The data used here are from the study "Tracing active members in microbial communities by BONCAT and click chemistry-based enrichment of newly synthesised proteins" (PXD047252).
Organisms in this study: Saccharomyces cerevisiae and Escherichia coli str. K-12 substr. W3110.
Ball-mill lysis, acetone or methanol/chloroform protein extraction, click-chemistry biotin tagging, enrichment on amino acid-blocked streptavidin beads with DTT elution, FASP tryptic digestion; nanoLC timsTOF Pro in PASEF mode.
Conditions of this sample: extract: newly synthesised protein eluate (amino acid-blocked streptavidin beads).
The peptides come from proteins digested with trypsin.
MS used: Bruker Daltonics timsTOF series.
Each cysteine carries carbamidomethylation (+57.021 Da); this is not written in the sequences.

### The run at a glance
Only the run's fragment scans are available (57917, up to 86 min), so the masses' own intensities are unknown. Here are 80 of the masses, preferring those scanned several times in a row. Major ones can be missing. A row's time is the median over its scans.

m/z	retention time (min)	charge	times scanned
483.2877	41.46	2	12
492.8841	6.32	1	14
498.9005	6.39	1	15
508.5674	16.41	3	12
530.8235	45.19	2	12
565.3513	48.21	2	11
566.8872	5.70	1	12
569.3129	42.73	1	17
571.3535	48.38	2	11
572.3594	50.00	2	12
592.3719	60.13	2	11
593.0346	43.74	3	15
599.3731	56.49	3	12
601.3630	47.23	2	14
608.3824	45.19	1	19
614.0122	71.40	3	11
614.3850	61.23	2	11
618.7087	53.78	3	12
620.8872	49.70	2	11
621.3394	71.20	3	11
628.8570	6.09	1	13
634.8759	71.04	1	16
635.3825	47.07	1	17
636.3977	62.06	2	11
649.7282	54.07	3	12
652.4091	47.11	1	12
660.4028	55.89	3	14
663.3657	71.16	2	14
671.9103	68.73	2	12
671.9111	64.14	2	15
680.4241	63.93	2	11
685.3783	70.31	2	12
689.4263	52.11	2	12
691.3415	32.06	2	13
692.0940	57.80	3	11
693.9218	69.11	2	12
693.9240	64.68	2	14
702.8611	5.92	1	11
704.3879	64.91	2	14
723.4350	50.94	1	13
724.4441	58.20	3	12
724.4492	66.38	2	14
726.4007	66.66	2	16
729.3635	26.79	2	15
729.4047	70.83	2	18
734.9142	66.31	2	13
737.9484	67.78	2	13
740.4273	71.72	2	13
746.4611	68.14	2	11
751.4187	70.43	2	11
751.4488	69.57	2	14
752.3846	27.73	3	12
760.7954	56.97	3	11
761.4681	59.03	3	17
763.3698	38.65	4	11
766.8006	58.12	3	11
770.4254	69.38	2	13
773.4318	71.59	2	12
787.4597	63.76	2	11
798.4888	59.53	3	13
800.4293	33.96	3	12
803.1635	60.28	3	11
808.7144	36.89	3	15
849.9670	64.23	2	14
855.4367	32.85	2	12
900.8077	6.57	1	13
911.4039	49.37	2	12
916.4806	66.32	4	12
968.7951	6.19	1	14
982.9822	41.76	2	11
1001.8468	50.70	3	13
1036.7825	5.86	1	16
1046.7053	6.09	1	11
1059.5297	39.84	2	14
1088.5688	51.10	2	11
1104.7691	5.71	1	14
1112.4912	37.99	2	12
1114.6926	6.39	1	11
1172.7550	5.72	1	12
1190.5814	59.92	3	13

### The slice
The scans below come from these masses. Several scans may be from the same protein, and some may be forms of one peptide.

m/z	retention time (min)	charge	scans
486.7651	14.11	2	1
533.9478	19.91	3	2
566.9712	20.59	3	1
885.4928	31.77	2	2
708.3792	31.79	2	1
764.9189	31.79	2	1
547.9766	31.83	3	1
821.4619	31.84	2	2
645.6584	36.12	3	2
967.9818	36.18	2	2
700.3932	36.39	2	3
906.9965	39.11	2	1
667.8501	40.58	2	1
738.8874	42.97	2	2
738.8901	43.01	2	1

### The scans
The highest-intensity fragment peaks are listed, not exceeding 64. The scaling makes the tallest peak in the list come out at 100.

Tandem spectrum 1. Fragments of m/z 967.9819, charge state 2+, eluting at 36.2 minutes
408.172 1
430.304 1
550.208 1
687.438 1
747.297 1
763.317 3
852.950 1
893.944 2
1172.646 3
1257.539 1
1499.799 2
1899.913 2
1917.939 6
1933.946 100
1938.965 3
Proposed sequence: CAGFNNVDLDAAKELGLK
Reliability: fairly high
From: D-lactate dehydrogenase (ldhA, P52643)
Explained peaks:
| m/z | ion |
|---|---|
| 430.304 | y4 |
| 550.208 | b5 |
| 687.438 | y6 |
| 763.317 | b7 |
| 1172.646 | y11 |
| 1499.799 | y14 |

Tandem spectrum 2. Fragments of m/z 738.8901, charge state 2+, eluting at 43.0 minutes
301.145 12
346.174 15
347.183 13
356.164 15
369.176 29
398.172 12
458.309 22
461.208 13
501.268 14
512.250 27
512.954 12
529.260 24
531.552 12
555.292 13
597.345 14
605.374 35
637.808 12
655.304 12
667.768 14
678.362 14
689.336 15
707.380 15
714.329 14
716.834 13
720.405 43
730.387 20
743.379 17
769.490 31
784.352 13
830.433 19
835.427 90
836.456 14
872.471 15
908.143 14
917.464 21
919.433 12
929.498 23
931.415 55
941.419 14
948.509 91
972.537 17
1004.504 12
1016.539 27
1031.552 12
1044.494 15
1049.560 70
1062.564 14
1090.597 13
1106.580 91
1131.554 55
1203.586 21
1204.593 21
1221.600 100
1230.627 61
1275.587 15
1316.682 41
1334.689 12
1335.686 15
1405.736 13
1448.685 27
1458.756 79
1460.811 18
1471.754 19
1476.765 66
Proposed sequence: AALDGTLDDFIVAR
Reliability: high
From: Endoribonuclease YicC (yicC, P23839)
Explained peaks:
| m/z | ion |
|---|---|
| 458.309 | y4 |
| 501.268 | a6 |
| 529.260 | b6 |
| 605.374 | y5 |
| 720.405 | y6 |
| 835.427 | y7 |
| 948.509 | y8 |
| 1031.552 | y9-H2O |
| 1049.560 | y9 |
| 1106.580 | y10 |
| 1203.586 | y11-H2O |
| 1204.593 | y11-H2O isotope |
| 1221.600 | y11 |
| 1316.682 | y12-H2O |
| 1334.689 | y12 |
| 1335.686 | y12 isotope |
| 1405.736 | y13 |
| 1476.765 | prec |

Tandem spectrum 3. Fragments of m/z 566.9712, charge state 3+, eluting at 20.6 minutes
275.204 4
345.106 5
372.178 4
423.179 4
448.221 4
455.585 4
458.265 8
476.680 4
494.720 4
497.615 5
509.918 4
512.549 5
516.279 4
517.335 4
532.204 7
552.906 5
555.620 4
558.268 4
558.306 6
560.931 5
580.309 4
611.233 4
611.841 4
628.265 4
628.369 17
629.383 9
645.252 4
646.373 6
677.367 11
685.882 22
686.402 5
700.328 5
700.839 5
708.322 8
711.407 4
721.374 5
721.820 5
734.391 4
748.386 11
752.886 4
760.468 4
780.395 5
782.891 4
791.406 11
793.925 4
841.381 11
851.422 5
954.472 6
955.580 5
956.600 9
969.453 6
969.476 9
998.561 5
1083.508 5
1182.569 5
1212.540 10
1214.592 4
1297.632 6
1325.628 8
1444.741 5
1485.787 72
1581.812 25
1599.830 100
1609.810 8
Proposed sequence: VNDDGSRPVLEELKK
Reliability: high
From: D-lactate dehydrogenase (ldhA, P52643)
Explained peaks:
| m/z | ion |
|---|---|
| 275.204 | y2 |
| 372.178 | internal LEE |
| 517.335 | y4 |
| 628.369 | y11++ |
| 646.373 | y5 |
| 677.367 | y12-NH3++ |
| 685.882 | y12++ |
| 734.391 | y13-H2O++ |
| 791.406 | y14-H2O++ |
| 841.381 | b8 |
| 955.580 | y8 |
| 1182.569 | b11 |
| 1485.787 | y13 |
| 1581.812 | y14-H2O |
| 1599.830 | y14 |

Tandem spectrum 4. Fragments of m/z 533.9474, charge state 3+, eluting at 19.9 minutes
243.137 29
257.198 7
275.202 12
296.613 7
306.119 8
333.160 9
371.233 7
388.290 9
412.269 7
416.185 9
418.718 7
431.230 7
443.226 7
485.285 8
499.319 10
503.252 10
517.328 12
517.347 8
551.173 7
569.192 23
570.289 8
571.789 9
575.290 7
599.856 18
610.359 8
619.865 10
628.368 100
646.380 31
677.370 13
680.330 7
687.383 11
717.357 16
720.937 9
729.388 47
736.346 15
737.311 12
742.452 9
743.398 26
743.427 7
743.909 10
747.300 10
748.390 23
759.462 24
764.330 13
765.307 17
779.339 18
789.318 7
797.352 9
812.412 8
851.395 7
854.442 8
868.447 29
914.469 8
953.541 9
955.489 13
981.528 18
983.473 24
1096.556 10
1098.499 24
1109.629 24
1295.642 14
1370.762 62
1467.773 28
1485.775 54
Compared with scan 3, the neutral mass is about 99.07 Da lighter. Recurring here: scan 3's y2, y4, y5, y11++ and y13.
Proposed sequence: NDDGSRPVLEELKK
Reliability: high
From: D-lactate dehydrogenase (ldhA, P52643)
Explained peaks:
| m/z | ion |
|---|---|
| 257.198 | y2-H2O |
| 275.202 | y2 |
| 371.233 | y6-H2O++ |
| 388.290 | y3 |
| 416.185 | internal DGSR |
| 499.319 | y4-H2O |
| 517.328 | y4 |
| 599.856 | y10++ |
| 619.865 | y11-NH3++ |
| 628.368 | y11++ |
| 646.380 | y5 |
| 677.370 | y12-NH3++ |
| 743.398 | y13++ |
| 759.462 | y6 |
| 1370.762 | y12 |
| 1467.773 | y13-H2O |
| 1485.775 | y13 |

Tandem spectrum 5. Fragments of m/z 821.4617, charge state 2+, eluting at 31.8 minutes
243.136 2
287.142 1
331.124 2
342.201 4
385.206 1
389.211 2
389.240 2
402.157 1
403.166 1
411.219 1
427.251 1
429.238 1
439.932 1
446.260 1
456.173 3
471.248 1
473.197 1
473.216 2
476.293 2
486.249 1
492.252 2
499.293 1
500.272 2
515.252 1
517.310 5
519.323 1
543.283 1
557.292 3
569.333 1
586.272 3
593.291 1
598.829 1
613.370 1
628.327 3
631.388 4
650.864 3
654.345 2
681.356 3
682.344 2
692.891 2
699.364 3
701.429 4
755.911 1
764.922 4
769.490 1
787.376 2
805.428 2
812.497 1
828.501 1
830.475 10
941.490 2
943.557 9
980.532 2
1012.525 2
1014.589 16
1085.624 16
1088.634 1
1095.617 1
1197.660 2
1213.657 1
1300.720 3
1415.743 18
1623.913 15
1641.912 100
Proposed sequence: LIDSQAAIEALKNQK
Reliability: high
From: D-lactate dehydrogenase (ldhA, P52643)
Explained peaks:
| m/z | ion |
|---|---|
| 331.124 | internal DSQ |
| 342.201 | b3 |
| 385.206 | internal AAIE |
| 389.211 | y3 |
| 411.219 | b4-H2O |
| 427.251 | internal IEAL |
| 429.238 | b4 |
| 499.293 | y9-NH3++ |
| 517.310 | y4 |
| 557.292 | b5 |
| 598.829 | y11-NH3++ |
| 613.370 | y5-NH3 |
| 628.327 | b6 |
| 650.864 | y12++ |
| 681.356 | b7-H2O |
| 682.344 | b7-NH3 |
| 699.364 | b7 |
| 701.429 | y6 |
| 755.911 | y14-H2O++ |
| 764.922 | y14++ |
| 830.475 | y7 |
| 941.490 | b9 |
| 943.557 | y8 |
| 1012.525 | b10 |
| 1014.589 | y9 |
| 1085.624 | y10 |
| 1300.720 | y12 |
| 1415.743 | y13 |
| 1641.912 | prec |

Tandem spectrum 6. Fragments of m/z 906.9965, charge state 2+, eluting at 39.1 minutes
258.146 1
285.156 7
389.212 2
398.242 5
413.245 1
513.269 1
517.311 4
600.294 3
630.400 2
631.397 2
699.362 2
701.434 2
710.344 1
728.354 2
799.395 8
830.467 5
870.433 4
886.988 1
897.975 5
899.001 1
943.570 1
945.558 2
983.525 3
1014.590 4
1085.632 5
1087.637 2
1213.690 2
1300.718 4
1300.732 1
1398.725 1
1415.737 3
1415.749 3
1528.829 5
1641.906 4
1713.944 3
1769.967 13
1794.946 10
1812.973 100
Relative to scan 5, the neutral mass is about 171.07 Da heavier. The peaks in common include scan 5's y4, y6, y7, y8, y9, y10, y12 and y13. Shifted by that mass: scan 5's b3 to 513.269 (b5 here), b4 to 600.294 (b6 here), b5 to 728.354 (b7 here), b6 to 799.395 (b8 here), b7 to 870.433 (b9 here).
Proposed sequence: [+43.0058]-GALIDSQAAIEALKNQK
Reliability: fairly high
From: D-lactate dehydrogenase (ldhA, P52643)
Explained peaks:
| m/z | ion |
|---|---|
| 258.146 | y2-NH3 |
| 285.156 | b3 |
| 389.212 | y3 |
| 398.242 | b4 |
| 513.269 | b5 |
| 517.311 | y4 |
| 600.294 | b6 |
| 630.400 | y5 |
| 699.362 | y13-H2O++ |
| 701.434 | y6 |
| 710.344 | b7-H2O |
| 728.354 | b7 |
| 799.395 | b8 |
| 830.467 | y7 |
| 870.433 | b9 |
| 897.975 | prec-H2O++ |
| 943.570 | y8 |
| 983.525 | b10 |
| 1014.590 | y9 |
| 1085.632 | y10 |
| 1213.690 | y11 |
| 1300.718 | y12 |
| 1398.725 | y13-NH3 |
| 1415.749 | y13 |
| 1528.829 | y14 |
| 1641.906 | y15 |
| 1812.973 | prec |

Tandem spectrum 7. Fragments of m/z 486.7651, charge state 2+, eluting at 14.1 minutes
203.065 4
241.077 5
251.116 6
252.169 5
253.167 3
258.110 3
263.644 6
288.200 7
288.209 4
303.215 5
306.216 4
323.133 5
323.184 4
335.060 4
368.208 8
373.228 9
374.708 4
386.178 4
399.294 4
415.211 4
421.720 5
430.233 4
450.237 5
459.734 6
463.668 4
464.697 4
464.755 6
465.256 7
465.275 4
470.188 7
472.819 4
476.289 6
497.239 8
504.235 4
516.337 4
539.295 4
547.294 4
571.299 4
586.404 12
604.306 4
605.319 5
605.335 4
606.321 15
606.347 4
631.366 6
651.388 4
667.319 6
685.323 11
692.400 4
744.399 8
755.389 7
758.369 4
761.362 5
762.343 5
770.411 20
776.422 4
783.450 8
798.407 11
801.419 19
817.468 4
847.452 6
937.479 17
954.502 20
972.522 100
Proposed sequence: GPGRESTIR
Reliability: fairly high
From: Small ribosomal subunit protein uS11 (rpsK, P0A7S1)
Explained peaks:
| m/z | ion |
|---|---|
| 288.200 | y2 |
| 368.208 | b4 |
| 476.289 | y4 |
| 497.239 | b5 |
| 605.319 | y5 |
| 667.319 | b7-H2O |
| 685.323 | b7 |
| 744.399 | y6-NH3 |
| 770.411 | a8 |
| 798.407 | b8 |
| 801.419 | y7-NH3 |
| 972.522 | prec |

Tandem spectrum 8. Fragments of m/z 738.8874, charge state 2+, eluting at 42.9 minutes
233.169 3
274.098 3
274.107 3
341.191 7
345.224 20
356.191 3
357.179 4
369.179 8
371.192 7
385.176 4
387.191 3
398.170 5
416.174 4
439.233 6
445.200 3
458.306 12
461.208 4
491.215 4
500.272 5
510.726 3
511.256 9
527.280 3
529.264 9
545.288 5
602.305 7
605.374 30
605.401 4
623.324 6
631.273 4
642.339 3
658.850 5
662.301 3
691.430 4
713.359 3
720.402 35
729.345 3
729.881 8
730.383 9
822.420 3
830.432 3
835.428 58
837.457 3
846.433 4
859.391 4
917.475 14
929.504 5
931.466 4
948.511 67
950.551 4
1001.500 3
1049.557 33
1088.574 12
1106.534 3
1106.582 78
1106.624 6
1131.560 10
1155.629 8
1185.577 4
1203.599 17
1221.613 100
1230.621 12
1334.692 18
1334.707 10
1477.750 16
The same precursor as scan 2 and at about the same time. Shared peaks include scan 2's y5, y6, y7, y8, y9, y10, y11 and y12.
Proposed sequence: AALDGTLDDFIVAR
Reliability: high
From: Endoribonuclease YicC (yicC, P23839)
Explained peaks:
| m/z | ion |
|---|---|
| 345.224 | y3 |
| 357.179 | internal ALDG |
| 371.192 | b4 |
| 458.306 | y4 |
| 491.215 | internal LDDF |
| 511.256 | b6-H2O |
| 529.264 | b6 |
| 545.288 | y10-NH3++ |
| 602.305 | y11-H2O++ |
| 605.374 | y5 |
| 642.339 | b7 |
| 658.850 | y12-H2O++ |
| 720.402 | y6 |
| 729.881 | prec-H2O++ |
| 730.383 | prec-H2O++ isotope |
| 835.428 | y7 |
| 948.511 | y8 |
| 1049.557 | y9 |
| 1088.574 | y10-H2O |
| 1106.582 | y10 |
| 1203.599 | y11-H2O |
| 1221.613 | y11 |
| 1334.692 | y12 |

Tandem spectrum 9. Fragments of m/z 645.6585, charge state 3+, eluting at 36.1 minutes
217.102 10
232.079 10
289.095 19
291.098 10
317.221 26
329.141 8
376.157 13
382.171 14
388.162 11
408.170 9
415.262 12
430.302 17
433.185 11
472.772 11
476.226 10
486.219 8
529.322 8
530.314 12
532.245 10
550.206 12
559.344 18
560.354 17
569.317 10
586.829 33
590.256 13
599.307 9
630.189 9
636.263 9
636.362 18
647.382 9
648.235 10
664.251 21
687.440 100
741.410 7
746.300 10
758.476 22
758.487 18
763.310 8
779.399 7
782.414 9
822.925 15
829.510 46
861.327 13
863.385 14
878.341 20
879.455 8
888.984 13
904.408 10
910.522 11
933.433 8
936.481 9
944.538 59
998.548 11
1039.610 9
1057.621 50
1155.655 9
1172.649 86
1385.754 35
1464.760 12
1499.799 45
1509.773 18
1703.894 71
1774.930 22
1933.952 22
Same neutral mass as scan 1, at another charge and at about the same time. Recurring here: that scan's b5, b7, y4, y6, y11 and y14.
Proposed sequence: CAGFNNVDLDAAKELGLK
Reliability: high
From: D-lactate dehydrogenase (ldhA, P52643)
Explained peaks:
| m/z | ion |
|---|---|
| 289.095 | b3 |
| 317.221 | y3 |
| 415.262 | y8++ |
| 430.302 | y4 |
| 433.185 | internal GFNN |
| 472.772 | y9++ |
| 529.322 | y10++ |
| 550.206 | b5 |
| 559.344 | y5 |
| 586.829 | y11++ |
| 636.362 | y12++ |
| 664.251 | b6 |
| 687.440 | y6 |
| 746.300 | b7-NH3 |
| 758.476 | y7 |
| 763.310 | b7 |
| 829.510 | y8 |
| 861.327 | b8-NH3 |
| 878.341 | b8 |
| 879.455 | y17-NH3++ |
| 944.538 | y9 |
| 1039.610 | y10-H2O |
| 1057.621 | y10 |
| 1172.649 | y11 |
| 1385.754 | y13 |
| 1499.799 | y14 |
| 1703.894 | y16 |
| 1774.930 | y17 |

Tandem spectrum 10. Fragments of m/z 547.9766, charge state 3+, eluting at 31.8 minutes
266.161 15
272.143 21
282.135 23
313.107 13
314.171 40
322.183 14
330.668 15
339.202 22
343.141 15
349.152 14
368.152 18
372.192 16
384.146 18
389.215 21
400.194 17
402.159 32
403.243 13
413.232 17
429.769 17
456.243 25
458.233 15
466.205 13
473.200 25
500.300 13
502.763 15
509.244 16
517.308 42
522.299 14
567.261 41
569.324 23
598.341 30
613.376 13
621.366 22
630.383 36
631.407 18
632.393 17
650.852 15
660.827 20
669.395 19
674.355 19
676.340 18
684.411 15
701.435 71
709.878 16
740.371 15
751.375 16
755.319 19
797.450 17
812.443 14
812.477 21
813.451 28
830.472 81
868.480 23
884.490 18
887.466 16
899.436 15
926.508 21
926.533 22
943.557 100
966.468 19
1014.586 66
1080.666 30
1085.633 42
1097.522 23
The same neutral mass as scan 5, at another charge and at about the same time. The peaks in common include scan 5's y3, y4, y6, y7, y8, y9, y10 and y12++.
Proposed sequence: LIDSQAAIEALKNQK
Reliability: high
From: D-lactate dehydrogenase (ldhA, P52643)
Explained peaks:
| m/z | ion |
|---|---|
| 314.171 | internal AIE |
| 372.192 | y3-NH3 |
| 389.215 | y3 |
| 402.159 | internal DSQA |
| 517.308 | y4 |
| 598.341 | y11-H2O++ |
| 613.376 | y5-NH3 |
| 630.383 | y5 |
| 650.852 | y12++ |
| 684.411 | y6-NH3 |
| 701.435 | y6 |
| 812.443 | b8 |
| 812.477 | y7-H2O |
| 813.451 | y7-NH3 |
| 830.472 | y7 |
| 926.533 | y8-NH3 |
| 943.557 | y8 |
| 1014.586 | y9 |
| 1085.633 | y10 |

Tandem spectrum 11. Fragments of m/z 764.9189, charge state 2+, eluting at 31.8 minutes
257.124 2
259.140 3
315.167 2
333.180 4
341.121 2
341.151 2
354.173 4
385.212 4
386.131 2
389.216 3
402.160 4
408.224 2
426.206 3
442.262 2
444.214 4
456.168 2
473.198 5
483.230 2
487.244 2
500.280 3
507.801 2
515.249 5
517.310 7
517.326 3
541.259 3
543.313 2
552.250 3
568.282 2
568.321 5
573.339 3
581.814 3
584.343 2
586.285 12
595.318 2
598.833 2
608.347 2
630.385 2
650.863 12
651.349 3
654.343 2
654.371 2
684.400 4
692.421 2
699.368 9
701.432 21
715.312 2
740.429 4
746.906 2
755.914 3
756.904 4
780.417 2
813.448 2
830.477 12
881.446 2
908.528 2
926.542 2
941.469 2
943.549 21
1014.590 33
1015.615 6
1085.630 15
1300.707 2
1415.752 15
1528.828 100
Relative to scan 10, this peptide measures about 113.08 Da lighter. The peaks in common include that scan's y4, y5, y6, y7, y8, y9, y10 and y12++. Shifted by that mass: that scan's b8 to 699.368 (b7 here).
Proposed sequence: IDSQAAIEALKNQK
Reliability: high
From: D-lactate dehydrogenase (ldhA, P52643)
Explained peaks:
| m/z | ion |
|---|---|
| 385.212 | internal AAIE |
| 389.216 | y3 |
| 402.160 | internal DSQA |
| 426.206 | b4-H2O |
| 444.214 | b4 |
| 500.280 | y4-NH3 |
| 507.801 | y9++ |
| 515.249 | b5 |
| 517.310 | y4 |
| 543.313 | y10++ |
| 568.282 | b6-H2O |
| 586.285 | b6 |
| 598.833 | y11-NH3++ |
| 630.385 | y5 |
| 650.863 | y12++ |
| 684.400 | y6-NH3 |
| 699.368 | b7 |
| 701.432 | y6 |
| 755.914 | prec-H2O++ |
| 813.448 | y7-NH3 |
| 830.477 | y7 |
| 881.446 | b9-H2O |
| 926.542 | y8-NH3 |
| 943.549 | y8 |
| 1014.590 | y9 |
| 1085.630 | y10 |
| 1300.707 | y12 |
| 1415.752 | y13 |
| 1528.828 | prec |

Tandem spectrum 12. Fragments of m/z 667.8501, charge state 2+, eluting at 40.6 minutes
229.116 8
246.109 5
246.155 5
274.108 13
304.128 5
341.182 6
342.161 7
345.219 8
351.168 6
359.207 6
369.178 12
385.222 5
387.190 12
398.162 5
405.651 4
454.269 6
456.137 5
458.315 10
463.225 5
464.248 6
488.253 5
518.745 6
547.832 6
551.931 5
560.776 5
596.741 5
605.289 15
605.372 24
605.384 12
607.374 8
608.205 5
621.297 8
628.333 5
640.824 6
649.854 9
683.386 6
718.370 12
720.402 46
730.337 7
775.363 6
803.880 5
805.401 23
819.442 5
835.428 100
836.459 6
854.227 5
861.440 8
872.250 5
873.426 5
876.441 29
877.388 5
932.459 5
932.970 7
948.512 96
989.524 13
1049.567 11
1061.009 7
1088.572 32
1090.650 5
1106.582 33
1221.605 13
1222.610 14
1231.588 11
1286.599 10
Compared with scan 8, the neutral mass is about 142.07 Da lighter. The peaks in common include scan 8's y4, y5, y6, y7, y8, y9, y10 and y11. Moved by the same mass: that scan's b4 to 229.116 (b2 here), b6 to 387.190 (b4 here).
Proposed sequence: LDGTLDDFIVAR
Reliability: high
From: Endoribonuclease YicC (yicC, P23839)
Explained peaks:
| m/z | ion |
|---|---|
| 229.116 | b2 |
| 246.155 | y2 |
| 345.219 | y3 |
| 369.178 | b4-H2O |
| 387.190 | b4 |
| 458.315 | y4 |
| 605.372 | y5 |
| 720.402 | y6 |
| 730.337 | b7 |
| 835.428 | y7 |
| 877.388 | b8 |
| 948.512 | y8 |
| 1049.567 | y9 |
| 1088.572 | y10-H2O |
| 1106.582 | y10 |
| 1221.605 | y11 |
| 1222.610 | y11 isotope |

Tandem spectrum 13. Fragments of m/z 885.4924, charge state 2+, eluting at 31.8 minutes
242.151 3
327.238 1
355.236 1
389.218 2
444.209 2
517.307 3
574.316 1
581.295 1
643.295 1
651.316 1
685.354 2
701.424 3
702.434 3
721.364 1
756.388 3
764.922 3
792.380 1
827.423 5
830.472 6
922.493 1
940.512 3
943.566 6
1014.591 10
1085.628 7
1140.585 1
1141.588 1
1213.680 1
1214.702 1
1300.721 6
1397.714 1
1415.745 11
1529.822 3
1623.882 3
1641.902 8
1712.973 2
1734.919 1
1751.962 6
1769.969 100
Compared with scan 6, the neutral mass is about 43.01 Da lighter. Recurring here: that scan's y7, y8, y9, y10, y11, y12, y13 and y15. Moved by the same mass: that scan's b3 to 242.151, b4 to 355.236, b7 to 685.354, b8 to 756.388, b9 to 827.423.
Proposed sequence: GALIDSQAAIEALKNQK
Reliability: high
From: D-lactate dehydrogenase (ldhA, P52643)
Explained peaks:
| m/z | ion |
|---|---|
| 242.151 | b3 |
| 327.238 | a4 |
| 355.236 | b4 |
| 389.218 | y3 |
| 444.209 | internal IDSQ |
| 517.307 | y4 |
| 685.354 | b7 |
| 701.424 | y6 |
| 756.388 | b8 |
| 764.922 | y14++ |
| 827.423 | b9 |
| 830.472 | y7 |
| 922.493 | b10-H2O |
| 940.512 | b10 |
| 943.566 | y8 |
| 1014.591 | y9 |
| 1085.628 | y10 |
| 1140.585 | b12 |
| 1141.588 | b12 isotope |
| 1213.680 | y11 |
| 1300.721 | y12 |
| 1397.714 | y13-H2O |
| 1415.745 | y13 |
| 1623.882 | b16 |
| 1641.902 | y15 |
| 1712.973 | y16 |
| 1769.969 | prec |

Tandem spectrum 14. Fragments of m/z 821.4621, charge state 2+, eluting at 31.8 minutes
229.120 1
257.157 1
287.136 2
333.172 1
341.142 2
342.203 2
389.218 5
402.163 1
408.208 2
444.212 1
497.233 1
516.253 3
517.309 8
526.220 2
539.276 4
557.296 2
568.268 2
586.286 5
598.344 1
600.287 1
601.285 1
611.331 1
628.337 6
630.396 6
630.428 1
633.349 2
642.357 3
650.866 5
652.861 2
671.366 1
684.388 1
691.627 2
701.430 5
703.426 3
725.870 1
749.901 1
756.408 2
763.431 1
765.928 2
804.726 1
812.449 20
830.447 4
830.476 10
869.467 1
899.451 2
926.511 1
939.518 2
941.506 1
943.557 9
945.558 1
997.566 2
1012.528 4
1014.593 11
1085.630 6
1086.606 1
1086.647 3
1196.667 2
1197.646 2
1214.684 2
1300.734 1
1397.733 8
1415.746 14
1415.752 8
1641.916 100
The same precursor as scan 5 and at about the same time. Recurring here: scan 5's y6, y7, y8, y9, y10, y12, y12++ and y13.
Proposed sequence: LIDSQAAIEALKNQK
Reliability: high
From: D-lactate dehydrogenase (ldhA, P52643)
Explained peaks:
| m/z | ion |
|---|---|
| 229.120 | internal ID |
| 287.136 | internal SQA |
| 342.203 | b3 |
| 389.218 | y3 |
| 402.163 | internal DSQA |
| 444.212 | internal IDSQ |
| 517.309 | y4 |
| 539.276 | b5-H2O |
| 557.296 | b5 |
| 598.344 | y11-H2O++ |
| 628.337 | b6 |
| 630.396 | y5 |
| 642.357 | y12-NH3++ |
| 650.866 | y12++ |
| 684.388 | b13++ |
| 701.430 | y6 |
| 756.408 | y14-NH3++ |
| 812.449 | b8 |
| 830.476 | y7 |
| 941.506 | b9 |
| 943.557 | y8 |
| 997.566 | y9-NH3 |
| 1012.528 | b10 |
| 1014.593 | y9 |
| 1085.630 | y10 |
| 1196.667 | y11-NH3 |
| 1300.734 | y12 |
| 1397.733 | y13-H2O |
| 1415.746 | y13 |
| 1641.916 | prec |

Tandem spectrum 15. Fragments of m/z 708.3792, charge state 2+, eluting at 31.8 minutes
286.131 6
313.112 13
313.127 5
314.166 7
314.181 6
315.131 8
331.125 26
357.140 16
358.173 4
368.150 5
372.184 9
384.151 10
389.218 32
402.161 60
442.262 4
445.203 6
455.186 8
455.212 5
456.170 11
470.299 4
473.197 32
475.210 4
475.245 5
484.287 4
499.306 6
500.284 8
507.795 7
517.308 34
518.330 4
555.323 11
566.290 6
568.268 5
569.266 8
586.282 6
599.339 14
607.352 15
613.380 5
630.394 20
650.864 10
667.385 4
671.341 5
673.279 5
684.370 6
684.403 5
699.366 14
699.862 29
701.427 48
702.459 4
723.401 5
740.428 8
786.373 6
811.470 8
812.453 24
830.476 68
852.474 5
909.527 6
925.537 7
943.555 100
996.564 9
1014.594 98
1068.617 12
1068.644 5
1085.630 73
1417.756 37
Relative to scan 11, this peptide measures about 113.08 Da lighter. Shared peaks include scan 11's y5, y6, y7, y8, y9, y9++, y10 and y12++. Shifted by that mass: that scan's b5 to 402.161 (b4 here), b6 to 473.197 (b5 here), b7 to 586.282 (b6 here).
Proposed sequence: DSQAAIEALKNQK
Reliability: high
From: D-lactate dehydrogenase (ldhA, P52643)
Explained peaks:
| m/z | ion |
|---|---|
| 313.112 | b3-H2O |
| 331.125 | b3 |
| 358.173 | internal SQAA |
| 372.184 | y3-NH3 |
| 384.151 | b4-H2O |
| 389.218 | y3 |
| 402.161 | b4 |
| 442.262 | internal EALK |
| 445.203 | a5 |
| 455.186 | b5-H2O |
| 456.170 | b5-NH3 |
| 473.197 | b5 |
| 484.287 | internal LKNQ |
| 500.284 | y4-NH3 |
| 507.795 | y9++ |
| 517.308 | y4 |
| 568.268 | b6-H2O |
| 586.282 | b6 |
| 607.352 | y11++ |
| 630.394 | y5 |
| 650.864 | y12++ |
| 684.403 | y6-NH3 |
| 699.366 | prec-H2O++ |
| 699.862 | prec-NH3++ |
| 701.427 | y6 |
| 812.453 | y7-H2O |
| 830.476 | y7 |
| 925.537 | y8-H2O |
| 943.555 | y8 |
| 1014.594 | y9 |
| 1085.630 | y10 |

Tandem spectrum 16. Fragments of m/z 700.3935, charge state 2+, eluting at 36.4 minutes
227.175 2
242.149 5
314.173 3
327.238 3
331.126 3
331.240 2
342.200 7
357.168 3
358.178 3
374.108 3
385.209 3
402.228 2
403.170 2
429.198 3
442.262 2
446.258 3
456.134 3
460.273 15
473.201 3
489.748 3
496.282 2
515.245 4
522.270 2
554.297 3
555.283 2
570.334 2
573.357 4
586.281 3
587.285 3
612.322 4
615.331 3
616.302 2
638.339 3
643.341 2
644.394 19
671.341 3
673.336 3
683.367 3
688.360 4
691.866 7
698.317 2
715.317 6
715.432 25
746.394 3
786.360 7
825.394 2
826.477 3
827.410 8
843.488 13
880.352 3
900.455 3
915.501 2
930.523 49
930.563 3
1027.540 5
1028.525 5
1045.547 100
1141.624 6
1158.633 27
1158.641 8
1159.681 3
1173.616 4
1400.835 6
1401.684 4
Relative to scan 13, the neutral mass is about 370.20 Da lighter. Recurring here: scan 13's b3. Shifted by that mass: that scan's y7 to 460.273 (y4 here), y8 to 573.357 (y5 here), y9 to 644.394 (y6 here), y10 to 715.432 (y7 here), y11 to 843.488 (y8 here).
Proposed sequence: GALIDSQAAIEALK
Reliability: high
From: D-lactate dehydrogenase (ldhA, P52643)
Explained peaks:
| m/z | ion |
|---|---|
| 227.175 | internal LI |
| 242.149 | b3 |
| 331.126 | internal DSQ |
| 342.200 | internal LID |
| 385.209 | internal AAIE |
| 442.262 | y4-H2O |
| 460.273 | y4 |
| 573.357 | y5 |
| 644.394 | y6 |
| 715.432 | y7 |
| 843.488 | y8 |
| 930.523 | y9 |
| 1027.540 | y10-H2O |
| 1028.525 | y10-NH3 |
| 1045.547 | y10 |
| 1158.633 | y11 |

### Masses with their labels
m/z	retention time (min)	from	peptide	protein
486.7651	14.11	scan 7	GPGRESTIR	rpsK
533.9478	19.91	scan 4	NDDGSRPVLEELKK	ldhA
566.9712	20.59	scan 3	VNDDGSRPVLEELKK	ldhA
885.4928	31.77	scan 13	GALIDSQAAIEALKNQK	ldhA
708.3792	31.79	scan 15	DSQAAIEALKNQK	ldhA
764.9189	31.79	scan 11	IDSQAAIEALKNQK	ldhA
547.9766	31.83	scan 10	LIDSQAAIEALKNQK	ldhA
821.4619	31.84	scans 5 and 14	LIDSQAAIEALKNQK	ldhA
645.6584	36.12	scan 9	CAGFNNVDLDAAKELGLK	ldhA
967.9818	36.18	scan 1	CAGFNNVDLDAAKELGLK	ldhA
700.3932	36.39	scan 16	GALIDSQAAIEALK	ldhA
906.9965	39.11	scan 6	[+43.0058]-GALIDSQAAIEALKNQK	ldhA
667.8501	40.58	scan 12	LDGTLDDFIVAR	yicC
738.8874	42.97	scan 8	AALDGTLDDFIVAR	yicC
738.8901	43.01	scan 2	AALDGTLDDFIVAR	yicC

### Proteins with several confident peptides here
- Scans 1, 3, 4, 5, 6, 9, 10, 11, 13, 14, 15 and 16: 8 peptides of D-lactate dehydrogenase (ldhA, P52643). These scans cover residues 52-66, 76-93 and 235-251 of its 329 residues.
- Scans 2, 8 and 12: 2 peptides of Endoribonuclease YicC (yicC, P23839). These scans cover residues 132-145 of its 287 residues.